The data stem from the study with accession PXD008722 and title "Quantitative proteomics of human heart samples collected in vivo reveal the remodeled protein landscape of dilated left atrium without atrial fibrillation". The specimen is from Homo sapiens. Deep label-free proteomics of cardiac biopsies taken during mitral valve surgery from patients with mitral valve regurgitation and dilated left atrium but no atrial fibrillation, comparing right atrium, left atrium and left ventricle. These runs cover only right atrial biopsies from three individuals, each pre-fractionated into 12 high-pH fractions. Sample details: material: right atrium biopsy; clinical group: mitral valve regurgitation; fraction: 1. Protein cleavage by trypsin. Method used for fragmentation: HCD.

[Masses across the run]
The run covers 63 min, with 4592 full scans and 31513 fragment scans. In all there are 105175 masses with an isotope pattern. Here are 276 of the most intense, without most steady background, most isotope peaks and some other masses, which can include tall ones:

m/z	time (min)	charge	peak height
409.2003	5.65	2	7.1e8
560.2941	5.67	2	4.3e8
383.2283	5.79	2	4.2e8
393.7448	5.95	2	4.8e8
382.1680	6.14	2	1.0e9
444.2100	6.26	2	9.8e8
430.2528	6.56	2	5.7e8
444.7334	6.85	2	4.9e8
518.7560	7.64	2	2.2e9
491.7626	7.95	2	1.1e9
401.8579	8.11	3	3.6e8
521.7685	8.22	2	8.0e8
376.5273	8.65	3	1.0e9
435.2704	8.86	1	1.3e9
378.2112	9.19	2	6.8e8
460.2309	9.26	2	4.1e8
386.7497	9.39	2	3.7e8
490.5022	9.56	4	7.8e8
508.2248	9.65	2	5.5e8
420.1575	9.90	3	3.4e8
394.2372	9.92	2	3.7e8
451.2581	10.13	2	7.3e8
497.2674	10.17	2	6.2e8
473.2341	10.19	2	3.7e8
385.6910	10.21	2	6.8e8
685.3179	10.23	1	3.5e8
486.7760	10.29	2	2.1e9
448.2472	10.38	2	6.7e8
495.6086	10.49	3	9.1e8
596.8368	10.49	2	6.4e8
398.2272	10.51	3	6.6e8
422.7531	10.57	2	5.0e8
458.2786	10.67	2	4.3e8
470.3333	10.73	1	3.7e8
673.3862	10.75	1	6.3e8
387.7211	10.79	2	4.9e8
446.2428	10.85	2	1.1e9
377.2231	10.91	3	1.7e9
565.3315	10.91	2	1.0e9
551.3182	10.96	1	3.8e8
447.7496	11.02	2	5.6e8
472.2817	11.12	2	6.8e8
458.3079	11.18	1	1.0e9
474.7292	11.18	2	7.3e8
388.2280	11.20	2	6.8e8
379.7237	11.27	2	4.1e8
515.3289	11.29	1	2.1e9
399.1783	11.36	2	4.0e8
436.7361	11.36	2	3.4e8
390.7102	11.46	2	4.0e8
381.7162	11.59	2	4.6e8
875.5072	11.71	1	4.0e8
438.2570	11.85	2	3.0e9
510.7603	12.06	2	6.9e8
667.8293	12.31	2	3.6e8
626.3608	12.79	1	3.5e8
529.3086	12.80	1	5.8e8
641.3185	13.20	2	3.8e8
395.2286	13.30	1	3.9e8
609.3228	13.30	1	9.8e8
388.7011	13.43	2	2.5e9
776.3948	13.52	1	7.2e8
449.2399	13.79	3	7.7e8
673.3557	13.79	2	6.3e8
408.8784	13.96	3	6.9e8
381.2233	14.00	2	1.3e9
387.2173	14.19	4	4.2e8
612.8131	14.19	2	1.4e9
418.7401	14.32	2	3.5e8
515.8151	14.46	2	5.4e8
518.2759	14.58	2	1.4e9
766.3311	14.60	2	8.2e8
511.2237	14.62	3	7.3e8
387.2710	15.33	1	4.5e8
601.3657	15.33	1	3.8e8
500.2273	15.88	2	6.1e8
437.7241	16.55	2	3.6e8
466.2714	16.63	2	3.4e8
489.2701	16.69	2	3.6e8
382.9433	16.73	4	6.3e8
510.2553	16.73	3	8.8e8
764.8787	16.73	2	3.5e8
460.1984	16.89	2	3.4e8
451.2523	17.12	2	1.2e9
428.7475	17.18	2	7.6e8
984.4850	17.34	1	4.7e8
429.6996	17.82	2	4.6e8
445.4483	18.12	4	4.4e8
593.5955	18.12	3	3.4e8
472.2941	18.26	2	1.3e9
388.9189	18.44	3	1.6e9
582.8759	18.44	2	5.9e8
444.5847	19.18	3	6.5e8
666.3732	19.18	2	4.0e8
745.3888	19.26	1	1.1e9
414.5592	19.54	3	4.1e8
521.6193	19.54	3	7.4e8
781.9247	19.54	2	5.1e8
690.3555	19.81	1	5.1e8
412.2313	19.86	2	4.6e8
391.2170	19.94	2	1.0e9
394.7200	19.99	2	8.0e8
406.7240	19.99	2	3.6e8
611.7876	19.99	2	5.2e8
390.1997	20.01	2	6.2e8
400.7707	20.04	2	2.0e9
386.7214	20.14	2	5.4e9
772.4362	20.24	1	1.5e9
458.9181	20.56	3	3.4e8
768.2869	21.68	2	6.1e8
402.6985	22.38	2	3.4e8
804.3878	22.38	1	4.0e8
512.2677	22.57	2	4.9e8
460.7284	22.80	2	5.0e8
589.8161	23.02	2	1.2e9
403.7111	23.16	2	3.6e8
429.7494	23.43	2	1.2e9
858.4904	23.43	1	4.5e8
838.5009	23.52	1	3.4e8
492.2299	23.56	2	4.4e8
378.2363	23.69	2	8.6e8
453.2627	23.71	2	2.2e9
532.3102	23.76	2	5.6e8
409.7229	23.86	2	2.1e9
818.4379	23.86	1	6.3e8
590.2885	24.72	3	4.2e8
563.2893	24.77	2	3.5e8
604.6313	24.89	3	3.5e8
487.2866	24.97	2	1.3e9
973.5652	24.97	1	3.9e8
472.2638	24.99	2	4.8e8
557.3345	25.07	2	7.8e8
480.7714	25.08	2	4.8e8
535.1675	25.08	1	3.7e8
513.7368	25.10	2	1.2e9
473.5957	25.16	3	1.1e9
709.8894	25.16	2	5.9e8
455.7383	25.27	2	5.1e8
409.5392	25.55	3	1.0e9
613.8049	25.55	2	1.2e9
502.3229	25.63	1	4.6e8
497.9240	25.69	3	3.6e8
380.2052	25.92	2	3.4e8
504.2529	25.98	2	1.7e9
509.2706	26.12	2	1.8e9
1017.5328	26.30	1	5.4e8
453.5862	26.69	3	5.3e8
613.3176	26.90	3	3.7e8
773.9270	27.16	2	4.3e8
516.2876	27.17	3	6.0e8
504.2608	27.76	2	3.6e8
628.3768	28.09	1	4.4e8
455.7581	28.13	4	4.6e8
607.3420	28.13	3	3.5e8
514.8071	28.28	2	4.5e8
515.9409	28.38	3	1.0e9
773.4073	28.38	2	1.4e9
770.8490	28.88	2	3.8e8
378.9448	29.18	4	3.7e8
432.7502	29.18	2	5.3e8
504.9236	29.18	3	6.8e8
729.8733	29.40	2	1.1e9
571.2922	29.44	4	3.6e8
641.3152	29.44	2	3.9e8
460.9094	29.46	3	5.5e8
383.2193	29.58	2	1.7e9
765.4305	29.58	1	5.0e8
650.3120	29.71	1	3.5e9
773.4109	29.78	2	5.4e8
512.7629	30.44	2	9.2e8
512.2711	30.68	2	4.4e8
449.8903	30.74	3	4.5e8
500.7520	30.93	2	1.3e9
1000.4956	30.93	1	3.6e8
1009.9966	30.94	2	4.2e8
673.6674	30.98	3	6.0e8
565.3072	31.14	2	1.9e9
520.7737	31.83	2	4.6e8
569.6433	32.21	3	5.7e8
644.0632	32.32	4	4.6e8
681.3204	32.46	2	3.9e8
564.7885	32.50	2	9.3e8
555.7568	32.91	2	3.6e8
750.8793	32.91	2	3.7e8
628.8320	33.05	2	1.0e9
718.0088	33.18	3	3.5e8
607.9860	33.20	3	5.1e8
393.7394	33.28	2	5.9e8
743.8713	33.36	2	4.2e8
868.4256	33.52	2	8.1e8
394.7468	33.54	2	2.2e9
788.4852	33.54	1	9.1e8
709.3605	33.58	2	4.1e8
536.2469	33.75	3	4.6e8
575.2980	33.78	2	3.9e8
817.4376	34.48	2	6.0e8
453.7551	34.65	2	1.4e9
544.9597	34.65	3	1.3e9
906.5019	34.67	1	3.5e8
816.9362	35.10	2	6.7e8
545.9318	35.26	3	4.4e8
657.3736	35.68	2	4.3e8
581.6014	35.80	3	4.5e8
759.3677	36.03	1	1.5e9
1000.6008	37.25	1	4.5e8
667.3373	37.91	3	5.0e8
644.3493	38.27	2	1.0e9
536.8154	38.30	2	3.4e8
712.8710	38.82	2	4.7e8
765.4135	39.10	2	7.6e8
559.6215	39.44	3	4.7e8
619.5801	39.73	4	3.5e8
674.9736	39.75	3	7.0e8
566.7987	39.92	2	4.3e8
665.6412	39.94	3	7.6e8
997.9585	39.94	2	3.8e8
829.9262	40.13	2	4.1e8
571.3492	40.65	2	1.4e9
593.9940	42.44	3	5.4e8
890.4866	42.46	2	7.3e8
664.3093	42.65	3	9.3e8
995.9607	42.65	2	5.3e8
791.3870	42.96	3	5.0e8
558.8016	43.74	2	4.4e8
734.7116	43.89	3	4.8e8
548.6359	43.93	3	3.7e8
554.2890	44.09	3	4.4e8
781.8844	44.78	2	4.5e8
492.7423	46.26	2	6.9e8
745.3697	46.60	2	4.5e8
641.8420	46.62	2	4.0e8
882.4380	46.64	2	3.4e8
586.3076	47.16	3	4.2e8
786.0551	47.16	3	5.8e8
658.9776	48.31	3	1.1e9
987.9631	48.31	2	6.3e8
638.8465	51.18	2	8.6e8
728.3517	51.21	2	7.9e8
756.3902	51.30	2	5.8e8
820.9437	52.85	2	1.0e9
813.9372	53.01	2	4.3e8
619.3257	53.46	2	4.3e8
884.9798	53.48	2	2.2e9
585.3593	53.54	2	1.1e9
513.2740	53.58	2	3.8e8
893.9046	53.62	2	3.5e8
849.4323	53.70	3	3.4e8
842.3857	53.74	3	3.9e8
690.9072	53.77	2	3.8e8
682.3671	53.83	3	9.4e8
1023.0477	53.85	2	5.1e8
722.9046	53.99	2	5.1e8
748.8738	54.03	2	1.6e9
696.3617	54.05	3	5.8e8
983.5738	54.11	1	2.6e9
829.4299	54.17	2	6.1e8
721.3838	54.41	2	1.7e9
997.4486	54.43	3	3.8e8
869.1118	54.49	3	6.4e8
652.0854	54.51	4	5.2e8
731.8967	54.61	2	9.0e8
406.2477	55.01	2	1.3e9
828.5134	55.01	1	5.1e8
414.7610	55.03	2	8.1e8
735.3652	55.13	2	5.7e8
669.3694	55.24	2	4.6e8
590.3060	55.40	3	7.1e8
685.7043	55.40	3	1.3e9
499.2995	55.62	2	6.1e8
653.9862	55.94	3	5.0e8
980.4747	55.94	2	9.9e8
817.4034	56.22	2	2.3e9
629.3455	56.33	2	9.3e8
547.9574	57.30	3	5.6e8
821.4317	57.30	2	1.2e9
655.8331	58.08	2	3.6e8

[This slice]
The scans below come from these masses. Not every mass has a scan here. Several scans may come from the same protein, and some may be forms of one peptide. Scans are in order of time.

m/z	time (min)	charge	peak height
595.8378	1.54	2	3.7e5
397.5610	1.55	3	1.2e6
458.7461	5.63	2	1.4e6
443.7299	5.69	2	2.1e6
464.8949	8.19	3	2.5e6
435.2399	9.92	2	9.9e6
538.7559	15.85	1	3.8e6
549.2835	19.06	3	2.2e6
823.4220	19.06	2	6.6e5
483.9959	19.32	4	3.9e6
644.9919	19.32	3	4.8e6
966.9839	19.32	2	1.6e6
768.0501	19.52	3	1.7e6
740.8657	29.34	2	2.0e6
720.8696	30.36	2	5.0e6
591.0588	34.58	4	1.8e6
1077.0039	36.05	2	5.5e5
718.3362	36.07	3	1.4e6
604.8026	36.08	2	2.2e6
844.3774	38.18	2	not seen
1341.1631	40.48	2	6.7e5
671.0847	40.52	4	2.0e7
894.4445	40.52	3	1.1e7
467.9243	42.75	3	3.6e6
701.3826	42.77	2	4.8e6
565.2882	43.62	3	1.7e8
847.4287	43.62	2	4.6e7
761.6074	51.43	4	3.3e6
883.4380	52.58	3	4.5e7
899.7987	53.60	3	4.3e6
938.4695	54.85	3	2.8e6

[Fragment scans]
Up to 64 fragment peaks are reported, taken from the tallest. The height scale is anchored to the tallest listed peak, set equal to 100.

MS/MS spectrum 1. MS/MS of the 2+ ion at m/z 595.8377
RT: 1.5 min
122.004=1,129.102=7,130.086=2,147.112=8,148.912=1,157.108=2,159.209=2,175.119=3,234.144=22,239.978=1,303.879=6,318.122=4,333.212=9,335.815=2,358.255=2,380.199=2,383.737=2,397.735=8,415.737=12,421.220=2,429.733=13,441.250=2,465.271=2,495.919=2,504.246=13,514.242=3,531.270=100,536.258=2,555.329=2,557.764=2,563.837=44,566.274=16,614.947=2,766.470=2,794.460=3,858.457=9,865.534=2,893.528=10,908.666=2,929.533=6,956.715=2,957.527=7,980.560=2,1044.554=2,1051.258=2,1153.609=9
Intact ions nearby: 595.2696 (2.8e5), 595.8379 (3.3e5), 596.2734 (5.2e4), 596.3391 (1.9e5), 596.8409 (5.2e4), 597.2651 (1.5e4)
Likeliest peptide: RKQQM[+15.9949]AVVSK (good)
From: Aminomethyltransferase, mitochondrial (AMT, P48728)
Interpreted peaks: 129.102: y1-H2O; 130.086: y1-NH3; 147.112: y1; 234.144: y2; 333.212: y3; 380.199: b6²⁺; 421.220: b7-NH3²⁺; 429.733: b7²⁺; 563.837: precursor-CH4SO²⁺; 794.460: b7-CH4SO; 858.457: b7; 893.528: b8-CH4SO; 929.533: a8; 957.527: b8; 980.560: b9-CH4SO; 1044.554: b9

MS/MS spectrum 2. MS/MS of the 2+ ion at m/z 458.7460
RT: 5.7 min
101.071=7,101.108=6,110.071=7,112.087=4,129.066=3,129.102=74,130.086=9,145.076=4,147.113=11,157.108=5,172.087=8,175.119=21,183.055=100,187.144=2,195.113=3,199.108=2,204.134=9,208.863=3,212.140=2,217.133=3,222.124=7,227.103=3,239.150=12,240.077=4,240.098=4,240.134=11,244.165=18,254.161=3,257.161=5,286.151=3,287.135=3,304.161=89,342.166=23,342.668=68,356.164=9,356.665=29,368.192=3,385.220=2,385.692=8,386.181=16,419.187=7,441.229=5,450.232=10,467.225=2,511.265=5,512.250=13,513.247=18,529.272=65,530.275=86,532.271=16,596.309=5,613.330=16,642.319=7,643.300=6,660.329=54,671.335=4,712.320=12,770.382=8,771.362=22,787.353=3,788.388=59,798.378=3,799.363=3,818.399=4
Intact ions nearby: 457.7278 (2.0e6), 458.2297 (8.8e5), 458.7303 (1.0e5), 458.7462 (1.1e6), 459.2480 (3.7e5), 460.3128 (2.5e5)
Likeliest peptide: KQQLDER (firm)
From: Myosin-7 (MYH7, P12883) (or a close relative)
Interpreted peaks: 101.071: Imm-Q; 101.108: a1; 112.087: Imm-R-NH3; 157.108: y1-H2O; 175.119: y1; 239.150: b2-H2O; 240.134: b2-NH3; 257.161: b2; 286.151: y2-H2O; 287.135: y2-NH3; 304.161: y2; 368.192: b3-NH3; 385.220: b3; 385.692: y6-H2O²⁺; 386.181: y6-NH3²⁺; 419.187: y3; 450.232: precursor-NH3²⁺; 532.271: y4; 596.309: b5-NH3; 613.330: b5; 642.319: y5-H2O; 643.300: y5-NH3; 660.329: y5; 770.382: y6-H2O; 771.362: y6-NH3; 788.388: y6

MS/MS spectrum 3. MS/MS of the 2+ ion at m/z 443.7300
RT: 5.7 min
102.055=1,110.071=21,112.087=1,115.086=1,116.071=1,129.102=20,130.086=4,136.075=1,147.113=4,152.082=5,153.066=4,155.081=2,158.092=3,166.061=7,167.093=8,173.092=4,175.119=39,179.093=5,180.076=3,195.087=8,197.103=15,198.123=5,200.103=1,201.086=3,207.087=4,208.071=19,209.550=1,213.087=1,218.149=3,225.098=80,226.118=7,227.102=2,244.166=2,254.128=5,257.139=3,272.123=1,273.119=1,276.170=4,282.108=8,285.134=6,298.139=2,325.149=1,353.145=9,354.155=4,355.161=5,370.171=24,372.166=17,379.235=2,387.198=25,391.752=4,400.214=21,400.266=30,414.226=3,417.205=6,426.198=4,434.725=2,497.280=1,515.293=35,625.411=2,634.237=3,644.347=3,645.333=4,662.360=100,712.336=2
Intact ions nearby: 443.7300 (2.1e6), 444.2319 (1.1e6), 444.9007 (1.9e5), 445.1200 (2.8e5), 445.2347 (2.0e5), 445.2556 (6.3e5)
Likeliest peptide: SHFKPDR (firm)
From: Secernin-3 (SCRN3, Q0VDG4)
Interpreted peaks: 110.071: Imm-H; 112.087: Imm-R-NH3; 158.092: y1-NH3; 175.119: y1; 197.103: a2; 207.087: b2-H2O; 213.087: int PD; 225.098: b2; 257.139: int HF-CO; 273.119: y2-NH3; 276.170: int FK; 285.134: int HF; 354.155: b3-H2O; 370.171: y3-NH3; 372.166: b3; 387.198: y3; 400.214: y6²⁺; 434.725: precursor-H2O²⁺; 497.280: y4-H2O; 515.293: y4; 644.347: y5-H2O; 645.333: y5-NH3; 662.360: y5; 712.336: b6

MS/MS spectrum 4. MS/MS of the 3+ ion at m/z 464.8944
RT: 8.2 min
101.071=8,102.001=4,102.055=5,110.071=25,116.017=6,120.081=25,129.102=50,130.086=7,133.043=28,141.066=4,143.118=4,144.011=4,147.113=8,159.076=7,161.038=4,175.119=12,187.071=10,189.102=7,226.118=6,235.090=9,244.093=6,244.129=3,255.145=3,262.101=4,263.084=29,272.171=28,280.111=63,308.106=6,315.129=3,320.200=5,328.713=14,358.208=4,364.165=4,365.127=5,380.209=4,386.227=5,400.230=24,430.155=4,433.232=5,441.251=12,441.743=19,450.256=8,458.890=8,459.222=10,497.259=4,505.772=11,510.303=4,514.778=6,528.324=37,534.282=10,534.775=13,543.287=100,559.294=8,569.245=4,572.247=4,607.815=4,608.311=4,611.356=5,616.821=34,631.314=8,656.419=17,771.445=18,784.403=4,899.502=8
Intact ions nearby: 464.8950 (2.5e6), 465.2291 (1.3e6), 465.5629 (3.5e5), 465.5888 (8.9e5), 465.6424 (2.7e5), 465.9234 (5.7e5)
Likeliest peptide: C[+57.0215]FGEQN[+0.9840]KKQPR (firm)
From: Aminoacyl tRNA synthase complex-interacting multifunctional protein 2 (AIMP2, Q13155)
Interpreted peaks: 101.071: Imm-Q; 102.055: Imm-E; 120.081: Imm-F; 133.043: a1; 159.076: int GE-CO; 175.119: y1; 187.071: int GE; 226.118: int QP; 244.093: int QN[+0.9840]; 244.129: int N[+0.9840]K; 255.145: y2-NH3; 272.171: y2; 280.111: a2; 308.106: b2; 315.129: int GEQ; 320.200: y5-NH3²⁺; 328.713: y5²⁺; 365.127: b3; 386.227: y6²⁺; 400.230: y3; 430.155: int GEQN[+0.9840]; 441.743: y7-NH3²⁺; 450.256: y7²⁺; 458.890: precursor-H2O³⁺; 459.222: precursor-NH3³⁺; 505.772: y8-H2O²⁺; 514.778: y8²⁺; 528.324: y4; 534.282: y9-H2O²⁺; 534.775: y9-NH3²⁺; 543.287: y9²⁺; 607.815: y10-H2O²⁺; 608.311: y10-NH3²⁺; 616.821: y10²⁺; 656.419: y5; 771.445: y6; 899.502: y7

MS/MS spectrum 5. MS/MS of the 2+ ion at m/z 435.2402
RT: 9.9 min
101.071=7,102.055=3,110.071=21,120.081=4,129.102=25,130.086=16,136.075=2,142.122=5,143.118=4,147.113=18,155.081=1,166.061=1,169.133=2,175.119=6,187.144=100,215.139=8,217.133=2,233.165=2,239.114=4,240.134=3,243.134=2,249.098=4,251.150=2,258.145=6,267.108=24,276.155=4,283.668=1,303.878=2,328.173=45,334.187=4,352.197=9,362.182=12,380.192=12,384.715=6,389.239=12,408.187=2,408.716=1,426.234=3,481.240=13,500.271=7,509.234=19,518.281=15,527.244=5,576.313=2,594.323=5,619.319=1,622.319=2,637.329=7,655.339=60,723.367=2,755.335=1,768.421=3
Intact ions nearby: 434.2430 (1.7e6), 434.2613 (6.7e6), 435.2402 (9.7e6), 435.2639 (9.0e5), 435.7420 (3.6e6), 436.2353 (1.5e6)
Likeliest peptide: TIHELEK (firm)
From: Myosin-7 (MYH7, P12883) (or a close relative)
Interpreted peaks: 102.055: Imm-E; 110.071: Imm-H; 129.102: y1-H2O; 130.086: y1-NH3; 147.113: y1; 187.144: a2; 215.139: b2; 239.114: int HE-CO; 243.134: int EL; 249.098: int HE-H2O; 251.150: int IH; 258.145: y2-H2O; 267.108: int HE; 276.155: y2; 328.173: y5²⁺; 334.187: b3-H2O; 352.197: b3; 362.182: int IHE-H2O; 380.192: int IHE; 384.715: y6²⁺; 389.239: y3; 426.234: precursor-H2O²⁺; 481.240: b4; 500.271: y4-H2O; 509.234: int HELE; 518.281: y4; 576.313: b5-H2O; 594.323: b5; 637.329: y5-H2O; 655.339: y5; 723.367: b6; 768.421: y6

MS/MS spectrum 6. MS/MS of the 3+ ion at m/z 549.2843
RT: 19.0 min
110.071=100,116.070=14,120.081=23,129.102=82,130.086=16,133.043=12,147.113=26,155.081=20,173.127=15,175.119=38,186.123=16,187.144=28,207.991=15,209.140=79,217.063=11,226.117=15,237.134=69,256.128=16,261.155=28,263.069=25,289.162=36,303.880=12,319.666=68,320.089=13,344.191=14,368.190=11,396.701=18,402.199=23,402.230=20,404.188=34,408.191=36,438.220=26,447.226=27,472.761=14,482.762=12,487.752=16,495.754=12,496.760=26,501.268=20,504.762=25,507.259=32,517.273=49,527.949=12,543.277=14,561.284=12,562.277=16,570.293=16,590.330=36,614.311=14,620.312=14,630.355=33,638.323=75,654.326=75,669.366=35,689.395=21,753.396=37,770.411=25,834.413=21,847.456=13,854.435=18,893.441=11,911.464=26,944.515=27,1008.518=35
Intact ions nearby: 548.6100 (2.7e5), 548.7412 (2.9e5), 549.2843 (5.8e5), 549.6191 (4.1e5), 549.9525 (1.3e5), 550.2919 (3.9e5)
Likeliest peptide: HVGKTDPGTVFVM[+15.9949]NK (firm)
From: Large ribosomal subunit protein mL39 (MRPL39, Q9NYK5)
Interpreted peaks: 110.071: Imm-H; 120.081: Imm-F; 129.102: y1-H2O; 130.086: y1-NH3; 147.113: y1; 155.081: int PG; 186.123: int GK; 209.140: a2; 237.134: b2; 256.128: int PGT; 261.155: y2; 319.666: b6²⁺; 344.191: y3-CH4SO; 368.190: b7²⁺; 396.701: b8²⁺; 402.199: int GKTD; 408.191: y3; 438.220: b9-H2O²⁺; 447.226: b9²⁺; 472.761: y9-CH4SO²⁺; 487.752: b10-H2O²⁺; 495.754: y9-H2O²⁺; 496.760: b10²⁺; 504.762: y9²⁺; 507.259: y4; 527.949: precursor-CH4SO³⁺; 543.277: precursor-H2O³⁺; 561.284: b11-H2O²⁺; 562.277: y10²⁺; 570.293: b11²⁺; 590.330: y5-CH4SO; 620.312: b6-H2O; 638.323: b6; 654.326: y5; 689.395: y6-CH4SO; 753.396: y6; 854.435: y7; 893.441: b9; 911.464: y8; 944.515: y9-CH4SO; 1008.518: y9

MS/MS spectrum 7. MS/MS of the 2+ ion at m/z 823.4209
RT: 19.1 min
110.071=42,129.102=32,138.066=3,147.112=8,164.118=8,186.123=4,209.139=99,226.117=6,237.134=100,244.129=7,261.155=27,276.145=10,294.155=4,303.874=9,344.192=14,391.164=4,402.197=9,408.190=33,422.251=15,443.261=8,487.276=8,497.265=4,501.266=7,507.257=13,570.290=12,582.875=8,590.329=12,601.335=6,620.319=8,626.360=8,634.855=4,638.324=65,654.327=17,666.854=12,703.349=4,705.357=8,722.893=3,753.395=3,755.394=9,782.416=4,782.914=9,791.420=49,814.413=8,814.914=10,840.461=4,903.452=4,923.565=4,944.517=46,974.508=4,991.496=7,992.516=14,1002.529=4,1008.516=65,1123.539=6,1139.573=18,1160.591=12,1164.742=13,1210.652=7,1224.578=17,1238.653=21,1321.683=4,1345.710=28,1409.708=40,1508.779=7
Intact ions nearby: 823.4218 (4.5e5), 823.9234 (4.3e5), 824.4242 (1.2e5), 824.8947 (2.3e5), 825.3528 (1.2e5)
Same neutral mass as scan 6, at another charge and at about the same time. The peaks in common include that scan's b11²⁺, y1, y2, y3, y4, y5, y6 and y9.
Likeliest peptide: HVGKTDPGTVFVM[+15.9949]NK (firm)
From: Large ribosomal subunit protein mL39 (MRPL39, Q9NYK5)
Interpreted peaks: 110.071: Imm-H; 129.102: y1-H2O; 147.112: y1; 186.123: int GK; 209.139: a2; 237.134: b2; 244.129: y2-NH3; 261.155: y2; 276.145: b3-H2O; 294.155: b3; 344.192: y3-CH4SO; 391.164: y3-NH3; 402.197: int GKTD; 408.190: y3; 422.251: b4; 443.261: y4-CH4SO; 507.257: y4; 570.290: b11²⁺; 590.329: y5-CH4SO; 601.335: int PGTVFV; 620.319: b6-H2O; 638.324: b6; 654.327: y5; 705.357: y13²⁺; 753.395: y6; 791.420: precursor-CH4SO²⁺; 814.413: precursor-H2O²⁺; 814.914: precursor-NH3²⁺; 944.517: y9-CH4SO; 974.508: b10-H2O; 991.496: y9-NH3; 992.516: b10; 1008.516: y9; 1123.539: y10; 1139.573: b11; 1160.591: y11-CH4SO; 1210.652: a12; 1238.653: b12; 1321.683: b13-CH4SO; 1345.710: y13-CH4SO; 1409.708: y13; 1508.779: y14

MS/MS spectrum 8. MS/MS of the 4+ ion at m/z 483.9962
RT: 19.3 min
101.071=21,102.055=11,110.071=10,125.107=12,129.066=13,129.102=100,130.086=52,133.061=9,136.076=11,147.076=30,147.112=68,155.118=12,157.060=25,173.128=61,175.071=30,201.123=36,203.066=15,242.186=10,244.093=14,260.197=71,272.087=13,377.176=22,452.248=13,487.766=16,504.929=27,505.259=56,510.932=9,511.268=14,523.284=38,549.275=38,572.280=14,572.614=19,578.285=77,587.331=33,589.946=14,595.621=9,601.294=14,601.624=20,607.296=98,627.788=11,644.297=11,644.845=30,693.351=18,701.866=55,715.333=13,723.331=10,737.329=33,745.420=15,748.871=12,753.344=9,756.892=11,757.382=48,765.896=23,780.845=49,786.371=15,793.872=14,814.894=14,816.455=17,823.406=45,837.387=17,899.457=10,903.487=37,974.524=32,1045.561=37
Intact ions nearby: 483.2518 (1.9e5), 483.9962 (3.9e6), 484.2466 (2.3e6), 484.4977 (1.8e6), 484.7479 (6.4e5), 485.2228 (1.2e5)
Likeliest peptide: LSSDQNDKAASAAREELK (firm)
From: Lamin-B2 (LMNB2, Q03252)
Interpreted peaks: 101.071: Imm-Q; 102.055: Imm-E; 129.102: y1-H2O; 130.086: y1-NH3; 147.076: int SS-CO; 147.112: y1; 157.060: int SS-H2O; 173.128: a2; 175.071: int SS; 201.123: b2; 203.066: int SD; 242.186: y2-H2O; 244.093: int DQ; 260.197: y2; 452.248: y8²⁺; 487.766: y9²⁺; 510.932: y14³⁺; 511.268: y14³⁺ M+1; 523.284: y10²⁺; 549.275: y15³⁺; 578.285: y16³⁺; 587.331: y11²⁺; 607.296: y17³⁺; 644.845: y12²⁺; 693.351: y13-NH3²⁺; 701.866: y13²⁺; 745.420: y6; 756.892: y14-H2O²⁺; 757.382: y14-NH3²⁺; 765.896: y14²⁺; 814.894: y15-NH3²⁺; 816.455: y7; 823.406: y15²⁺; 837.387: b16²⁺; 903.487: y8; 974.524: y9; 1045.561: y10

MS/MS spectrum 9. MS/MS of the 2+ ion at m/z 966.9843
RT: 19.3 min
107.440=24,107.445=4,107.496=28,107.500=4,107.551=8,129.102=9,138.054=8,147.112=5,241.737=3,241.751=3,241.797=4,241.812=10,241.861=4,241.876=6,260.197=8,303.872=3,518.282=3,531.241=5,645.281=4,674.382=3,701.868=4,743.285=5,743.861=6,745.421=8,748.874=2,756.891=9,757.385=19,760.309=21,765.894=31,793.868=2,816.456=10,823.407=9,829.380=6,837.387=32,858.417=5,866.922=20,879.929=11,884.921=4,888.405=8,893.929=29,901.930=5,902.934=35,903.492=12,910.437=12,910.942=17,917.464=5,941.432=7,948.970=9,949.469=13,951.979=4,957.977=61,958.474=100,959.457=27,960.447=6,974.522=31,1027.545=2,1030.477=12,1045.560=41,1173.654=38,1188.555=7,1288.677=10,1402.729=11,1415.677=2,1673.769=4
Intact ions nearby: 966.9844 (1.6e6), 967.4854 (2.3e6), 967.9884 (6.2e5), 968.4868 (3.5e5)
The same neutral mass as scan 8, at another charge and at about the same time. Shared peaks include that scan's y6, y7, y8, y9, y10, y13²⁺, y14²⁺ and y15²⁺.
Likeliest peptide: LSSDQNDKAASAAREELK (firm)
From: Lamin-B2 (LMNB2, Q03252)
Interpreted peaks: 129.102: y1-H2O; 147.112: y1; 260.197: y2; 518.282: y4; 531.241: b5; 645.281: b6; 674.382: y5; 701.868: y13²⁺; 743.285: b7-NH3; 745.421: y6; 756.891: y14-H2O²⁺; 757.385: y14-NH3²⁺; 760.309: b7; 765.894: y14²⁺; 816.456: y7; 823.407: y15²⁺; 837.387: b16²⁺; 858.417: y16-NH3²⁺; 866.922: y16²⁺; 884.921: b17-H2O²⁺; 888.405: b8; 893.929: b17²⁺; 901.930: y17-NH3²⁺; 903.492: y8; 910.437: y17²⁺; 910.942: y17²⁺ M+1; 941.432: b9-H2O; 957.977: precursor-H2O²⁺; 958.474: precursor-NH3²⁺; 974.522: y9; 1027.545: y10-H2O; 1030.477: b10; 1045.560: y10; 1173.654: y11; 1188.555: b12; 1288.677: y12; 1402.729: y13; 1415.677: b14; 1673.769: b16

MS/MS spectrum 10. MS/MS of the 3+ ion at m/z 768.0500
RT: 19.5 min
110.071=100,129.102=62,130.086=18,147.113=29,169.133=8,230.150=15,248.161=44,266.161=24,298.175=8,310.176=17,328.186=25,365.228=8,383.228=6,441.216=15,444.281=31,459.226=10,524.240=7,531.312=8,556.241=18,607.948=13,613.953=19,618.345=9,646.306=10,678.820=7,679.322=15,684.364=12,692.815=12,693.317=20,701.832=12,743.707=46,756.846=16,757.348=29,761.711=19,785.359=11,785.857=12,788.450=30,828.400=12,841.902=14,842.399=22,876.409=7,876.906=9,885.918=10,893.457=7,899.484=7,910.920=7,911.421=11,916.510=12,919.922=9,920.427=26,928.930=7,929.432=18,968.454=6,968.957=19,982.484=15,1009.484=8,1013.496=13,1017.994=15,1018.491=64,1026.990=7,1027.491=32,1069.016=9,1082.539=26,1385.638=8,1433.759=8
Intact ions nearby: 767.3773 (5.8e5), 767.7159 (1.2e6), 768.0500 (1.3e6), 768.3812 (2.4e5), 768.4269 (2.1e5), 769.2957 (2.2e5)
Likeliest peptide: HQDQAVTSSAHHRGGHGVPHGK with an M+2 precursor (speculative) / VM[+15.9949]KGVADSGPLYQYWGRTEK with an M+1 precursor (speculative)
From: Centrosomal protein of 170 kDa (CEP170, Q5SW79), if the peptide is right
Interpreted peaks (best match): 110.071: Imm-H; 129.102: y1-H2O; 130.086: y1-NH3; 147.113: y1; 679.322: b6; 756.846: b14²⁺; 757.348: b14²⁺ M+1; 761.711: precursor-NH3³⁺; 785.359: b15²⁺; 785.857: b15²⁺ M+1; 828.400: y9-NH3; 1009.484: y20-NH3²⁺; 1017.994: y20²⁺; 1018.491: y20²⁺ M+1; 1069.016: b21-NH3²⁺

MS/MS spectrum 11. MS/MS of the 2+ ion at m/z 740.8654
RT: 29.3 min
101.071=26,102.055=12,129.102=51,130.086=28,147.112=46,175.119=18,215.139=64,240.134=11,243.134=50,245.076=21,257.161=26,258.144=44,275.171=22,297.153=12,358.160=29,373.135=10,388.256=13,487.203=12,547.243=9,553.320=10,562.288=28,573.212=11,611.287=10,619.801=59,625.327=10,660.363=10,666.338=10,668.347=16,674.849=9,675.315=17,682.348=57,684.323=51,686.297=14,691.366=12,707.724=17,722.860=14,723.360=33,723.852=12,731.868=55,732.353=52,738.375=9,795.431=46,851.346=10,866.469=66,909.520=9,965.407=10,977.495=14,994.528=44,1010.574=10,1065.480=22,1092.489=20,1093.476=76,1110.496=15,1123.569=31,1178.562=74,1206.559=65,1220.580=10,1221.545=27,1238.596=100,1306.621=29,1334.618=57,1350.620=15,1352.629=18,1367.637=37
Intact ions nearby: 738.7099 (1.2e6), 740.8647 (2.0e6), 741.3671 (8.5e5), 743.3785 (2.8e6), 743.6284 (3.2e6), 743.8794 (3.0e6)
Likeliest peptide: unknown

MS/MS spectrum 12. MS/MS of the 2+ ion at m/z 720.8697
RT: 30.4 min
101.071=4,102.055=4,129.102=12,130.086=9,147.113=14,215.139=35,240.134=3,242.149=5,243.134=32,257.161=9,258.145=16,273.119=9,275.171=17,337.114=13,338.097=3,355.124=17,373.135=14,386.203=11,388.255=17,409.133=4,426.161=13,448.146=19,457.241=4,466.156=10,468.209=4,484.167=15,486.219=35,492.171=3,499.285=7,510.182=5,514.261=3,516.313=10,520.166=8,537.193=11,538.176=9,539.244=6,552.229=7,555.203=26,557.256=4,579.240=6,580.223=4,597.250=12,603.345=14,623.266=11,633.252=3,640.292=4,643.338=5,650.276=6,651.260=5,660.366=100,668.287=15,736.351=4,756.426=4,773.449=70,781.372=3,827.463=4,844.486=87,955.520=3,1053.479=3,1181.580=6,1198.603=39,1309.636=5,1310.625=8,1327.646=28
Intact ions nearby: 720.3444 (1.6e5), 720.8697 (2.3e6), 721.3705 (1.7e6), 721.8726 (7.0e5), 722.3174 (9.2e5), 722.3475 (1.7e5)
Likeliest peptide: IED[-18.0106]EQALGSQLQK (fair) / IEDE[-18.0106]QALGSQLQK (speculative)
From: Myosin-7 (MYH7, P12883)
Interpreted peaks (best match): 101.071: Imm-Q; 102.055: Imm-E; 129.102: y1-H2O; 130.086: y1-NH3; 147.113: y1; 215.139: a2; 242.149: int QL; 243.134: b2; 257.161: y2-H2O; 258.145: y2-NH3; 273.119: int GSQ; 275.171: y2; 337.114: int D[-18.0106]EQ-H2O; 355.124: int D[-18.0106]EQ; 386.203: int LGSQ; 388.255: y3; 426.161: int D[-18.0106]EQA; 457.241: int SQLQ; 484.167: int ED[-18.0106]EQ; 499.285: y4-NH3; 516.313: y4; 579.240: b5-H2O; 580.223: b5-NH3; 597.250: b5; 603.345: y5; 640.292: a6; 643.338: y6-NH3; 650.276: b6-H2O; 651.260: b6-NH3; 660.366: y6; 668.287: b6; 756.426: y7-NH3; 773.449: y7; 781.372: b7; 827.463: y8-NH3; 844.486: y8; 955.520: y9-NH3; 1053.479: b10; 1181.580: y11-NH3; 1198.603: y11; 1309.636: y12-H2O; 1310.625: y12-NH3; 1327.646: y12

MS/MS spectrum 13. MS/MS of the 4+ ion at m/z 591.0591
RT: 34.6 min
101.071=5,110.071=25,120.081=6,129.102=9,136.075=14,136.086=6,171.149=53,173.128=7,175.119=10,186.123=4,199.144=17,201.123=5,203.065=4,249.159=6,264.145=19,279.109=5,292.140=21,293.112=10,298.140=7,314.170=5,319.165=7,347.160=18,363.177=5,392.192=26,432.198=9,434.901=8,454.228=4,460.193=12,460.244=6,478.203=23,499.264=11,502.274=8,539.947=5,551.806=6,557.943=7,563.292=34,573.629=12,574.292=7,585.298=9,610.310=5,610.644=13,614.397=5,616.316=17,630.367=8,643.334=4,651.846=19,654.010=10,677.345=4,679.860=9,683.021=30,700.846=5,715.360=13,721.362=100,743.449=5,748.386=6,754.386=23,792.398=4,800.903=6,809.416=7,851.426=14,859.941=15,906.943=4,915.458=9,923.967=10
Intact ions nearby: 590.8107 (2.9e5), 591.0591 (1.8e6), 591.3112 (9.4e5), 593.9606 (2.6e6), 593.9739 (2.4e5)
Likeliest peptide: VVDSLQTSLDAETRSRNEALR with an M+1 precursor (firm)
From: Myosin-7 (MYH7, P12883)
Interpreted peaks: 101.071: Imm-Q; 171.149: a2; 173.128: int SL-CO; 175.119: y1; 199.144: b2; 201.123: int SL; 203.065: int DS; 314.170: b3; 434.901: y11³⁺; 539.947: y14³⁺; 551.806: y9²⁺; 573.629: y15³⁺; 585.298: y5-NH3; 616.316: y16³⁺; 643.334: y11-NH3²⁺; 651.846: y11²⁺; 654.010: y17³⁺; 683.021: y18³⁺; 700.846: y12-NH3²⁺; 721.362: y19³⁺; 754.386: y20³⁺; 800.903: y14-NH3²⁺; 809.416: y14²⁺; 851.426: y15-NH3²⁺; 859.941: y15²⁺; 915.458: y16-NH3²⁺; 923.967: y16²⁺

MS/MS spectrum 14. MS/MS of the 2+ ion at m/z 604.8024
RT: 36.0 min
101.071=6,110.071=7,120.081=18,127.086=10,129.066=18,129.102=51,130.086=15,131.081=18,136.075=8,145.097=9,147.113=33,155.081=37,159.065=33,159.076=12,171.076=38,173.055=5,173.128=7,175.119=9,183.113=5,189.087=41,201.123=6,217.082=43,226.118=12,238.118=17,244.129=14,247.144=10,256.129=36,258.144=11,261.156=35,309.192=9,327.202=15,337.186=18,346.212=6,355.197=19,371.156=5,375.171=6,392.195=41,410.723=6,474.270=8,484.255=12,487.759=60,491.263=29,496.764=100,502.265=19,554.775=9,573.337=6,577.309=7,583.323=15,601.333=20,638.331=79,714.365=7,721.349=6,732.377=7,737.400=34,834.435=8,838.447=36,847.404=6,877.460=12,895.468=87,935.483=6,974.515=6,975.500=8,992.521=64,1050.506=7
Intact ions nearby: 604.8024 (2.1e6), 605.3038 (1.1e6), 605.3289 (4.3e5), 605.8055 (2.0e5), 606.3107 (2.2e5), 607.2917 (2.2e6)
Likeliest peptide: TDPGTVFVMNK (firm)
From: Large ribosomal subunit protein mL39 (MRPL39, Q9NYK5)
Interpreted peaks: 120.081: Imm-F; 127.086: int PG-CO; 129.102: y1-H2O; 130.086: y1-NH3; 131.081: int GT-CO; 147.113: y1; 155.081: int PG; 159.076: int GT; 173.128: int TV-CO; 183.113: int TV-H2O; 189.087: a2; 201.123: int TV; 217.082: b2; 238.118: int PGT-H2O; 244.129: y2-NH3; 247.144: int VF; 256.129: int PGT; 258.144: int GTV; 261.156: y2; 346.212: int VFV; 355.197: int PGTV; 371.156: b4; 375.171: y3-NH3; 392.195: y3; 410.723: y7-H2O²⁺; 487.759: y9-H2O²⁺; 491.263: y4; 496.764: y9²⁺; 502.265: int PGTVF; 601.333: int PGTVFV; 638.331: y5; 737.400: y6; 838.447: y7; 877.460: y8-H2O; 895.468: y8; 974.515: y9-H2O; 975.500: y9-NH3; 992.521: y9

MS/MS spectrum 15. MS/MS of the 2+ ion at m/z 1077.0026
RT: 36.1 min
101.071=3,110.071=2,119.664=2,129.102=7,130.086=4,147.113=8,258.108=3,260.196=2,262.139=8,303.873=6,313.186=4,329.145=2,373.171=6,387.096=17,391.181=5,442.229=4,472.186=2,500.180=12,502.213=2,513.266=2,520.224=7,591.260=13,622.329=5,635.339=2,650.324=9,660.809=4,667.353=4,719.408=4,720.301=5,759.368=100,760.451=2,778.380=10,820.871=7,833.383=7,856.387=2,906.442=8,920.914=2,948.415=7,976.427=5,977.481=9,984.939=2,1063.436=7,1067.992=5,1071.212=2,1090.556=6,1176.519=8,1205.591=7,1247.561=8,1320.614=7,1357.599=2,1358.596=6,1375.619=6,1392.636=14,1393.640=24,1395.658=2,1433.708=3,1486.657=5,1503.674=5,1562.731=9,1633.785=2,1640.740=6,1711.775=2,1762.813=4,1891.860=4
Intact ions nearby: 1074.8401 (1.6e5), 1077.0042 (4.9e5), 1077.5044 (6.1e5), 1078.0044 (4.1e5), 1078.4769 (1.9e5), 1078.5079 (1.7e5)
Likeliest peptide: ALQEAHQQALDDLQ[+0.9840]AEEDK (firm)
From: Myosin-7 (MYH7, P12883) (or a close relative)
Interpreted peaks: 101.071: Imm-Q; 110.071: Imm-H; 129.102: y1-H2O; 130.086: y1-NH3; 147.113: y1; 258.108: int QE; 262.139: y2; 313.186: b3; 329.145: int QEA; 373.171: y3-H2O; 391.181: y3; 442.229: b4; 502.213: y4-H2O; 513.266: b5; 520.224: y4; 591.260: y5; 622.329: a6; 650.324: b6; 660.809: b12²⁺; 720.301: y6; 778.380: b7; 820.871: y14²⁺; 833.383: y7; 856.387: y15²⁺; 906.442: b8; 920.914: y16²⁺; 948.415: y8; 976.427: y17-NH3²⁺; 977.481: b9; 984.939: y17²⁺; 1063.436: y9; 1067.992: precursor-H2O²⁺; 1090.556: b10; 1176.519: y10; 1205.591: b11; 1247.561: y11; 1320.614: b12; 1357.599: y12-H2O; 1358.596: y12-NH3; 1375.619: y12; 1433.708: b13; 1486.657: y13-NH3; 1503.674: y13; 1562.731: b14; 1633.785: b15; 1640.740: y14; 1711.775: y15; 1762.813: b16; 1891.860: b17

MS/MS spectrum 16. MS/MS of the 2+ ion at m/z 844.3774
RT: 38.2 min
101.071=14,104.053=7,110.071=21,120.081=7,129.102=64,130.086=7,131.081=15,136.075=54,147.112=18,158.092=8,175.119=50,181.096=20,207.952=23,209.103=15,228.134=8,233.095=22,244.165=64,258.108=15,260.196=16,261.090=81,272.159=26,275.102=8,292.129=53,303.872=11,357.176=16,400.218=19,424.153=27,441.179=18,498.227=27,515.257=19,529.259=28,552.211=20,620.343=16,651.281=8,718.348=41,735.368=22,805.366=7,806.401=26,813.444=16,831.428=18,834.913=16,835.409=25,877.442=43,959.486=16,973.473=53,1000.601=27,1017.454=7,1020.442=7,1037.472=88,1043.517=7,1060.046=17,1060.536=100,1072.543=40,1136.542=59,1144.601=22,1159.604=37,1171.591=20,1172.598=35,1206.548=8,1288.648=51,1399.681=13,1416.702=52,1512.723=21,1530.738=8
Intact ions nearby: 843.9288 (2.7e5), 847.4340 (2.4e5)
Likeliest peptide: MEYQVC[+57.0215]AADM[+15.9949]NVLK (firm)
From: Threonine synthase-like 1 (THNSL1, Q8IYQ7)
Interpreted peaks: 101.071: Imm-Q; 104.053: Imm-M; 129.102: y1-H2O; 130.086: y1-NH3; 136.075: Imm-Y; 147.112: y1; 233.095: a2; 258.108: int AAD; 260.196: y2; 261.090: b2; 424.153: b3; 552.211: b4; 620.343: y5; 651.281: b5; 718.348: y6-NH3; 735.368: y6; 806.401: y7; 813.444: y8-CH4SO; 877.442: y8; 973.473: y9-CH4SO; 1020.442: y9-NH3; 1037.472: y9; 1072.543: y10-CH4SO; 1136.542: y10

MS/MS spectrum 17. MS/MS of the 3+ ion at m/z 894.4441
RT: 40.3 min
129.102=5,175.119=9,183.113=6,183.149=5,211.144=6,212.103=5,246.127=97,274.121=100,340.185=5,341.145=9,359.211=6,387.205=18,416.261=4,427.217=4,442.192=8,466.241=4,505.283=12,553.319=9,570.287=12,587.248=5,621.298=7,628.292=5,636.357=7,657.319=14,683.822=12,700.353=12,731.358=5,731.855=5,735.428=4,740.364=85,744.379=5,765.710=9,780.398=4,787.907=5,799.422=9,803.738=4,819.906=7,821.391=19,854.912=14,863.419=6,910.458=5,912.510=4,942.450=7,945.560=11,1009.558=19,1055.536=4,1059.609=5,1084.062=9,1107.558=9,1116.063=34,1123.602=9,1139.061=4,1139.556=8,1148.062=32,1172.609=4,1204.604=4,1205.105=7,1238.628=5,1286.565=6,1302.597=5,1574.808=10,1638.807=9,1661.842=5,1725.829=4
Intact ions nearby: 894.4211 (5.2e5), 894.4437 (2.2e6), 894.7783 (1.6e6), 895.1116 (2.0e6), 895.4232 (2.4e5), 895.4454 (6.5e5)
Likeliest peptide: C[+57.0215]IIPNETKSPGVM[+15.9949]DNPLVM[+15.9949]HQLR (firm)
From: Myosin-7 (MYH7, P12883)
Interpreted peaks: 175.119: y1; 183.149: int IP-CO; 211.144: int IP; 212.103: int PN; 246.127: a2; 274.121: b2; 341.145: int PNE; 359.211: a3; 387.205: b3; 416.261: y3; 442.192: int PNET; 505.283: y8²⁺; 553.319: y4; 570.287: int PNETK; 636.357: y5-CH4SO; 657.319: int PNETKS; 700.353: y5; 735.428: y6-CH4SO; 765.710: y20³⁺; 787.907: y14-CH4SO²⁺; 799.422: y6; 819.906: y14²⁺; 854.912: y15-NH3²⁺; 863.419: y15²⁺; 912.510: y7; 945.560: y8-CH4SO; 1009.558: y8; 1059.609: y9-CH4SO; 1116.063: y20-CH4SO²⁺; 1123.602: y9; 1139.061: y20-H2O²⁺; 1139.556: y20-NH3²⁺; 1148.062: y20²⁺; 1172.609: y21-CH4SO²⁺; 1204.604: y21²⁺; 1205.105: y21²⁺ M+1; 1238.628: y10; 1574.808: y14-CH4SO; 1638.807: y14; 1661.842: y15-CH4SO; 1725.829: y15

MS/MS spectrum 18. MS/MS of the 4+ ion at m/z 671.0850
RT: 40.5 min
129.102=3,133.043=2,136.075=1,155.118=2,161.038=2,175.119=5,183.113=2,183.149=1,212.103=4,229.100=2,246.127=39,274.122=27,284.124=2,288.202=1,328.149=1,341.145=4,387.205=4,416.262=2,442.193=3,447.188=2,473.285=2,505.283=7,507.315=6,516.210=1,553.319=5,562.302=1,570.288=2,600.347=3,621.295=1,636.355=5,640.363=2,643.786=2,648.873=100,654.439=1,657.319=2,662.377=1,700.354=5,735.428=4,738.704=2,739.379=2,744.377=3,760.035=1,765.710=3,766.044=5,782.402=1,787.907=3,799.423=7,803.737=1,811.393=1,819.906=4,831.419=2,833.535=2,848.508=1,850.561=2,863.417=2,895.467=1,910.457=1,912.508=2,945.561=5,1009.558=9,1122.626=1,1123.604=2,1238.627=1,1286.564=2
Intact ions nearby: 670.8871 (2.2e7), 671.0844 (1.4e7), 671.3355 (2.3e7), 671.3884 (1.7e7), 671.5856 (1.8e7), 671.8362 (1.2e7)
Same neutral mass as scan 17, at another charge and at about the same time. Recurring here: that scan's y7, y8, y8²⁺, y9, y10, y14²⁺, y15²⁺ and y20³⁺.
Likeliest peptide: C[+57.0215]IIPNETKSPGVM[+15.9949]DNPLVM[+15.9949]HQLR (firm)
From: Myosin-7 (MYH7, P12883)
Interpreted peaks: 133.043: a1; 175.119: y1; 212.103: int PN; 246.127: a2; 274.122: b2; 288.202: y2; 341.145: int PNE; 387.205: b3; 416.262: y3; 442.193: int PNET; 473.285: y8-CH4SO²⁺; 505.283: y8²⁺; 516.210: int PGVM[+15.9949]D; 553.319: y4; 562.302: y9²⁺; 570.288: int PNETK; 636.355: y5-CH4SO; 657.319: int PNETKS; 700.354: y5; 735.428: y6-CH4SO; 765.710: y20³⁺; 766.044: y20³⁺ M+1; 782.402: y6-NH3; 787.907: y14-CH4SO²⁺; 799.423: y6; 811.393: y14-NH3²⁺; 819.906: y14²⁺; 831.419: y15-CH4SO²⁺; 848.508: y7-CH4SO; 863.417: y15²⁺; 912.508: y7; 945.561: y8-CH4SO; 1009.558: y8; 1123.604: y9; 1238.627: y10

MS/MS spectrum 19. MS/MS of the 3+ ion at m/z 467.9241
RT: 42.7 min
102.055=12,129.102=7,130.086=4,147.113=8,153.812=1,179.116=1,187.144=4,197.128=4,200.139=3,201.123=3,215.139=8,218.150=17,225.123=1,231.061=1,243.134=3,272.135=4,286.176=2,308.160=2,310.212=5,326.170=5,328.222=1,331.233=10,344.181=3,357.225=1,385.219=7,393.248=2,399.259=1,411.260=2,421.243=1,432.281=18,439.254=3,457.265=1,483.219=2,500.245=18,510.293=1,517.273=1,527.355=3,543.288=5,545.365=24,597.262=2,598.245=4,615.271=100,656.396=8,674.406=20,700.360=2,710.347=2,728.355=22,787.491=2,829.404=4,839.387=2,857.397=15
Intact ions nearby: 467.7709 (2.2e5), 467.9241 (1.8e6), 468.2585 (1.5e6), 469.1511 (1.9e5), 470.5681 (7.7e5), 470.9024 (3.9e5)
Likeliest peptide: RDIDDLELTLAK (firm)
From: Myosin-7 (MYH7, P12883)
Interpreted peaks: 102.055: Imm-E; 129.102: y1-H2O; 130.086: y1-NH3; 147.113: y1; 187.144: int LT-CO; 197.128: int LT-H2O; 200.139: y2-H2O; 201.123: y2-NH3; 215.139: int LT; 218.150: y2; 225.123: int LE-H2O; 231.061: int DD; 243.134: int LE; 272.135: b2; 286.176: int TLA; 310.212: int LTL-H2O; 326.170: int ELT-H2O; 328.222: int LTL; 331.233: y3; 344.181: int ELT; 357.225: a3; 385.219: b3; 399.259: int LTLA; 432.281: y4; 457.265: int LELT; 483.219: b4-NH3; 500.245: b4; 527.355: y5-H2O; 545.365: y5; 597.262: b5-H2O; 598.245: b5-NH3; 615.271: b5; 656.396: y6-H2O; 674.406: y6; 700.360: a6; 710.347: b6-H2O; 728.355: b6; 787.491: y7; 829.404: a7; 839.387: b7-H2O; 857.397: b7

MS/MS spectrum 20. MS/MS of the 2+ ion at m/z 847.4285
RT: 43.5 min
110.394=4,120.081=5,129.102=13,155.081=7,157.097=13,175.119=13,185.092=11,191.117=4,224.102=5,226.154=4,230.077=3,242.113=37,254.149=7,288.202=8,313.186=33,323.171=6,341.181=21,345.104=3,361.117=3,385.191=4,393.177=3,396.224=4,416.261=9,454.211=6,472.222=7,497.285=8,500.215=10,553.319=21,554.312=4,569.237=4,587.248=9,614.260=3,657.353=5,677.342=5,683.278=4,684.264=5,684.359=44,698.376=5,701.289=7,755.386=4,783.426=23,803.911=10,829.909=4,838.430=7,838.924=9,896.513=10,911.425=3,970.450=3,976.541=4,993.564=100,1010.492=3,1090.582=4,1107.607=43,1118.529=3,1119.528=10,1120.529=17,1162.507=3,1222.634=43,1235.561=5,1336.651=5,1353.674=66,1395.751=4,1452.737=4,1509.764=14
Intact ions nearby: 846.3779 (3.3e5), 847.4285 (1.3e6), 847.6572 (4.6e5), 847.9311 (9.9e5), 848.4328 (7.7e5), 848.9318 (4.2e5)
Relative to scan 17, the neutral mass is about 987.47 Da lighter. Shared peaks include that scan's y1, y3 and y4.
Likeliest peptide: SPGVMDNPLVMHQLR (firm)
From: Myosin-7 (MYH7, P12883)
Interpreted peaks: 155.081: int PG; 157.097: a2; 175.119: y1; 185.092: b2; 224.102: b3-H2O; 230.077: int DN; 242.113: b3; 254.149: int PGV; 288.202: y2; 313.186: a4; 323.171: b4-H2O; 341.181: b4; 361.117: int MDN; 385.191: int PGVM; 416.261: y3; 454.211: b5-H2O; 472.222: b5; 497.285: y8²⁺; 500.215: int PGVMD; 553.319: y4; 554.312: y9²⁺; 569.237: b6-H2O; 587.248: b6; 614.260: int PGVMDN; 677.342: y11²⁺; 683.278: b7-H2O; 684.264: b7-NH3; 684.359: y5; 701.289: b7; 755.386: y13²⁺; 783.426: y6; 803.911: y14²⁺; 838.430: precursor-H2O²⁺; 838.924: precursor-H2O²⁺ M+1; 896.513: y7; 911.425: b9; 976.541: y8-NH3; 993.564: y8; 1010.492: b10; 1090.582: y9-NH3; 1107.607: y9; 1222.634: y10; 1336.651: y11-NH3; 1353.674: y11; 1452.737: y12; 1509.764: y13

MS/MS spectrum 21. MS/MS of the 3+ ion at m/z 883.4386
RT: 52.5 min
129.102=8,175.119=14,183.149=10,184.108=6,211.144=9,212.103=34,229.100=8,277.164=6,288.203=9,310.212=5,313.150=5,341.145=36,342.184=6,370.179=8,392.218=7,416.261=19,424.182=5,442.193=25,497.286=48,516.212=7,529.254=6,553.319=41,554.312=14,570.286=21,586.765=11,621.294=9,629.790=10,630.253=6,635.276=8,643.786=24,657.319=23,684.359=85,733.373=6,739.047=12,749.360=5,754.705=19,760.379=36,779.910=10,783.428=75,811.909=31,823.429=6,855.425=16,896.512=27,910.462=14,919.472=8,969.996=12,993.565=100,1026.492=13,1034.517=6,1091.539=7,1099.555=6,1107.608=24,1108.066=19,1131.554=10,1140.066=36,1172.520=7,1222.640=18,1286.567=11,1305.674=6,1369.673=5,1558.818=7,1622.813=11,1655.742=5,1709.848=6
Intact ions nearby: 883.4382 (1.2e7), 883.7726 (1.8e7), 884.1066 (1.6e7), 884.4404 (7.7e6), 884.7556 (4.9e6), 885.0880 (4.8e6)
Compared with scan 17, the neutral mass is about 33.02 Da lighter. Shared peaks include that scan's y1, y3 and y4.
Likeliest peptide: C[+39.9949]IIPNETKSPGVM[+15.9949]DNPLVMHQLR (fair) / C[+39.9949]IIPNETKSP[+15.9949]GVMDNPLVMHQLR (speculative)
From: Myosin-7 (MYH7, P12883), if the peptide is right
Interpreted peaks (best match): 175.119: y1; 183.149: int IP-CO; 184.108: int PN-CO; 211.144: int IP; 212.103: int PN; 229.100: a2; 277.164: y4²⁺; 288.203: y2; 310.212: int PLV; 341.145: int PNE; 342.184: a3; 370.179: b3; 392.218: y6²⁺; 416.261: y3; 442.193: int PNET; 497.286: y8²⁺; 516.212: int PGVM[+15.9949]D; 553.319: y4; 554.312: y9²⁺; 570.286: int PNETK; 630.253: int PGVM[+15.9949]DN; 657.319: int PNETKS; 684.359: y5; 760.379: y20³⁺; 779.910: y14-CH4SO²⁺; 783.428: y6; 811.909: y14²⁺; 823.429: y15-CH4SO²⁺; 855.425: y15²⁺; 896.512: y7; 910.462: y16-H2O²⁺; 919.472: y16²⁺; 969.996: y17²⁺; 993.565: y8; 1026.492: b9; 1034.517: y18²⁺; 1091.539: y19²⁺; 1107.608: y9; 1108.066: y20-CH4SO²⁺; 1131.554: y20-NH3²⁺; 1140.066: y20²⁺; 1222.640: y10; 1305.674: y11-CH4SO; 1369.673: y11; 1558.818: y14-CH4SO; 1622.813: y14; 1655.742: b15; 1709.848: y15

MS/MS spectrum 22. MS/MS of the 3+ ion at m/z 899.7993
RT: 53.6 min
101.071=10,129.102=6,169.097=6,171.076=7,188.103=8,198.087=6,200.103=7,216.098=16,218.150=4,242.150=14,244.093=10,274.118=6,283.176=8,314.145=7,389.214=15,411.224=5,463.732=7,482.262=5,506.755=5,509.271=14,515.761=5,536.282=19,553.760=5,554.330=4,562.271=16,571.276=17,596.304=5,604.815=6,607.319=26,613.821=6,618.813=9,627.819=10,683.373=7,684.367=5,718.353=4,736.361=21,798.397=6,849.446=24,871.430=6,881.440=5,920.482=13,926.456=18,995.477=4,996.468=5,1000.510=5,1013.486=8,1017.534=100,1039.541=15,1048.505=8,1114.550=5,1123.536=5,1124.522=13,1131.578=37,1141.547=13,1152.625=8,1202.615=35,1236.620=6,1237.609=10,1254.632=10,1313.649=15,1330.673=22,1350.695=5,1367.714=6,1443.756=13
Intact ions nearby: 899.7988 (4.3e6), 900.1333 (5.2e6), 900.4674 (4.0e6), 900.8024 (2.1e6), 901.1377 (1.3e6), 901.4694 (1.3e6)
Likeliest peptide: QSPGKGTLEDQIIQANPALEAFGNAK (firm)
From: Myosin-7 (MYH7, P12883)
Interpreted peaks: 101.071: a1; 129.102: y1-H2O; 169.097: int PA; 188.103: a2; 198.087: b2-H2O; 200.103: int QA; 216.098: b2; 218.150: y2; 242.150: int QI; 244.093: int DQ; 283.176: int PGK; 314.145: int QAN; 389.214: y4; 411.224: int PALE; 482.262: int PALEA; 509.271: y10²⁺; 536.282: y5; 554.330: int PGKGTL; 562.271: b11-H2O²⁺; 571.276: b11²⁺; 607.319: y6; 618.813: b12-H2O²⁺; 627.819: b12²⁺; 684.367: b13²⁺; 718.353: y7-H2O; 736.361: y7; 849.446: y8; 881.440: b9-NH3; 920.482: y9; 995.477: b10-H2O; 996.468: b10-NH3; 1000.510: y10-NH3; 1013.486: b10; 1017.534: y10; 1114.550: y11-NH3; 1123.536: b11-H2O; 1124.522: b11-NH3; 1131.578: y11; 1141.547: b11; 1202.615: y12; 1236.620: b12-H2O; 1237.609: b12-NH3; 1254.632: b12; 1313.649: y13-NH3; 1330.673: y13; 1350.695: b13-NH3; 1367.714: b13; 1443.756: y14

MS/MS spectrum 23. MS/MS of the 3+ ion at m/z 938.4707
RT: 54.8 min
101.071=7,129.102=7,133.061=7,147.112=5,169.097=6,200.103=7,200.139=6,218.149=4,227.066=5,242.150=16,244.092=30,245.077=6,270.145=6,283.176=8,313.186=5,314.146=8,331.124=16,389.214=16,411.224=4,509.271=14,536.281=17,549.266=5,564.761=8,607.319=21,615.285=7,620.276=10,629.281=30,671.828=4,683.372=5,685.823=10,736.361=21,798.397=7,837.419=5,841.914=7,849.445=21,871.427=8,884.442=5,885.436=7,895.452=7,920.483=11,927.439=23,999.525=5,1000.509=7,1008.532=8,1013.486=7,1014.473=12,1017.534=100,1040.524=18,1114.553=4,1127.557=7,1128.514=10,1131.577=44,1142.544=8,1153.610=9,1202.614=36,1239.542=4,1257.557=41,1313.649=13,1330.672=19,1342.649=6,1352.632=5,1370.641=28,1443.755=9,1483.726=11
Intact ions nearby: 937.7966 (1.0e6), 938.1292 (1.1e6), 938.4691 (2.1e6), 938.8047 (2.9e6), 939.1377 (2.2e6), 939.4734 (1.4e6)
Relative to scan 22, the neutral mass is about 116.01 Da heavier. Recurring here: that scan's y8, y9, y10, y10²⁺, y11, y12, y13 and y14. Shifted by that mass, divided by the ion's charge: scan 22's b11 to 1257.557 (b12 here), b11²⁺ to 629.281 (b12²⁺ here), b12 to 1370.641 (b13 here), b12²⁺ to 685.823 (b13²⁺ here), b13 to 1483.726 (b14 here).
Likeliest peptide: DQSPGKGTLEDQ[+0.9840]IIQANPALEAFGNAK (firm)
From: Myosin-7 (MYH7, P12883)
Interpreted peaks: 101.071: Imm-Q; 129.102: y1-H2O; 147.112: y1; 169.097: int PA; 200.103: int QA; 200.139: y2-H2O; 218.149: y2; 227.066: b2-NH3; 242.150: int IQ; 244.092: b2; 245.077: int ED; 283.176: int PGK; 313.186: int IQA; 314.146: int QAN; 331.124: b3; 389.214: y4; 411.224: int PALE; 509.271: y10²⁺; 536.281: y5; 564.761: b11²⁺; 607.319: y6; 620.276: b12-H2O²⁺; 629.281: b12²⁺; 685.823: b13²⁺; 736.361: y7; 841.914: b16²⁺; 849.445: y8; 884.442: b9; 920.483: y9; 999.525: y10-H2O; 1000.509: y10-NH3; 1013.486: b10; 1017.534: y10; 1114.553: y11-NH3; 1128.514: b11; 1131.577: y11; 1202.614: y12; 1239.542: b12-H2O; 1257.557: b12; 1313.649: y13-NH3; 1330.672: y13; 1342.649: a13; 1352.632: b13-H2O; 1370.641: b13; 1443.755: y14; 1483.726: b14

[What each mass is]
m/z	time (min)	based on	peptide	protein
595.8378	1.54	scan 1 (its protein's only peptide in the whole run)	RKQQM[+15.9949]AVVSK	AMT (rests on one peptide)
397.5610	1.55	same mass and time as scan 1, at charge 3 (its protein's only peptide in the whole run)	RKQQM[+15.9949]AVVSK	AMT (rests on one peptide)
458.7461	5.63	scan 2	KQQLDER	MYH7 (or a close relative)
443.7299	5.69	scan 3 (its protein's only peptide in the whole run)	SHFKPDR	SCRN3 (rests on one peptide)
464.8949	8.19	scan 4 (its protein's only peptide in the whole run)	C[+57.0215]FGEQN[+0.9840]KKQPR	AIMP2 (rests on one peptide)
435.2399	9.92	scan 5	TIHELEK	MYH7 (or a close relative)
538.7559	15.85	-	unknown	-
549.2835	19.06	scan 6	HVGKTDPGTVFVM[+15.9949]NK	MRPL39
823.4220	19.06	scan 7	HVGKTDPGTVFVM[+15.9949]NK	MRPL39
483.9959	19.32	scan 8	LSSDQNDKAASAAREELK	LMNB2
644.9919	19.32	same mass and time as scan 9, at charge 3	LSSDQNDKAASAAREELK	LMNB2
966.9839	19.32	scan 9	LSSDQNDKAASAAREELK	LMNB2
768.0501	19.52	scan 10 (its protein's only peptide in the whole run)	HQDQAVTSSAHHRGGHGVPHGK with an M+2 precursor (only a guess)	CEP170, if the peptide is right (rests on one peptide)
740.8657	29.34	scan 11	unknown	-
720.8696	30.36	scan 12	IED[-18.0106]EQALGSQLQK (site uncertain)	MYH7
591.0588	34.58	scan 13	VVDSLQTSLDAETRSRNEALR with an M+1 precursor	MYH7
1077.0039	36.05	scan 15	ALQEAHQQALDDLQ[+0.9840]AEEDK	MYH7 (or a close relative)
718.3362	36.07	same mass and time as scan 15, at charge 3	ALQEAHQQALDDLQ[+0.9840]AEEDK	MYH7 (or a close relative)
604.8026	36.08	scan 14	TDPGTVFVMNK	MRPL39
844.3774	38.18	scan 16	MEYQVC[+57.0215]AADM[+15.9949]NVLK	THNSL1
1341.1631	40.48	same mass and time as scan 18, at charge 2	C[+57.0215]IIPNETKSPGVM[+15.9949]DNPLVM[+15.9949]HQLR	MYH7
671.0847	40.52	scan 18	C[+57.0215]IIPNETKSPGVM[+15.9949]DNPLVM[+15.9949]HQLR	MYH7
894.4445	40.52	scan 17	C[+57.0215]IIPNETKSPGVM[+15.9949]DNPLVM[+15.9949]HQLR	MYH7
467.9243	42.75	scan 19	RDIDDLELTLAK	MYH7
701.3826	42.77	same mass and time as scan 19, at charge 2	RDIDDLELTLAK	MYH7
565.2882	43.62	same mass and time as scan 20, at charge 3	SPGVMDNPLVMHQLR	MYH7
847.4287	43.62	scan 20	SPGVMDNPLVMHQLR	MYH7
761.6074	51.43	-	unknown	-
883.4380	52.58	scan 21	C[+39.9949]IIPNETKSPGVM[+15.9949]DNPLVMHQLR (uncertain)	MYH7, if the peptide is right
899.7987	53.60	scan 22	QSPGKGTLEDQIIQANPALEAFGNAK	MYH7
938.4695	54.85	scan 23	DQSPGKGTLEDQ[+0.9840]IIQANPALEAFGNAK	MYH7

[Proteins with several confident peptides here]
- Scans 2, 5, 12, 13, 15, 17, 18, 19, 20, 22 and 23: 10 peptides of Myosin-7 (MYH7, P12883). These scans cover residues 208-234, 672-694, 952-963, 998-1016, 1073-1079, 1094-1106, 1522-1528 and 1593-1613 of its 1935 residues. 3 of the peptides could also come from a close relative. Scan 21 may belong here too.
- Scans 6, 7 and 14: 2 peptides of Large ribosomal subunit protein mL39 (MRPL39, Q9NYK5). These scans cover residues 69-83 of its 338 residues.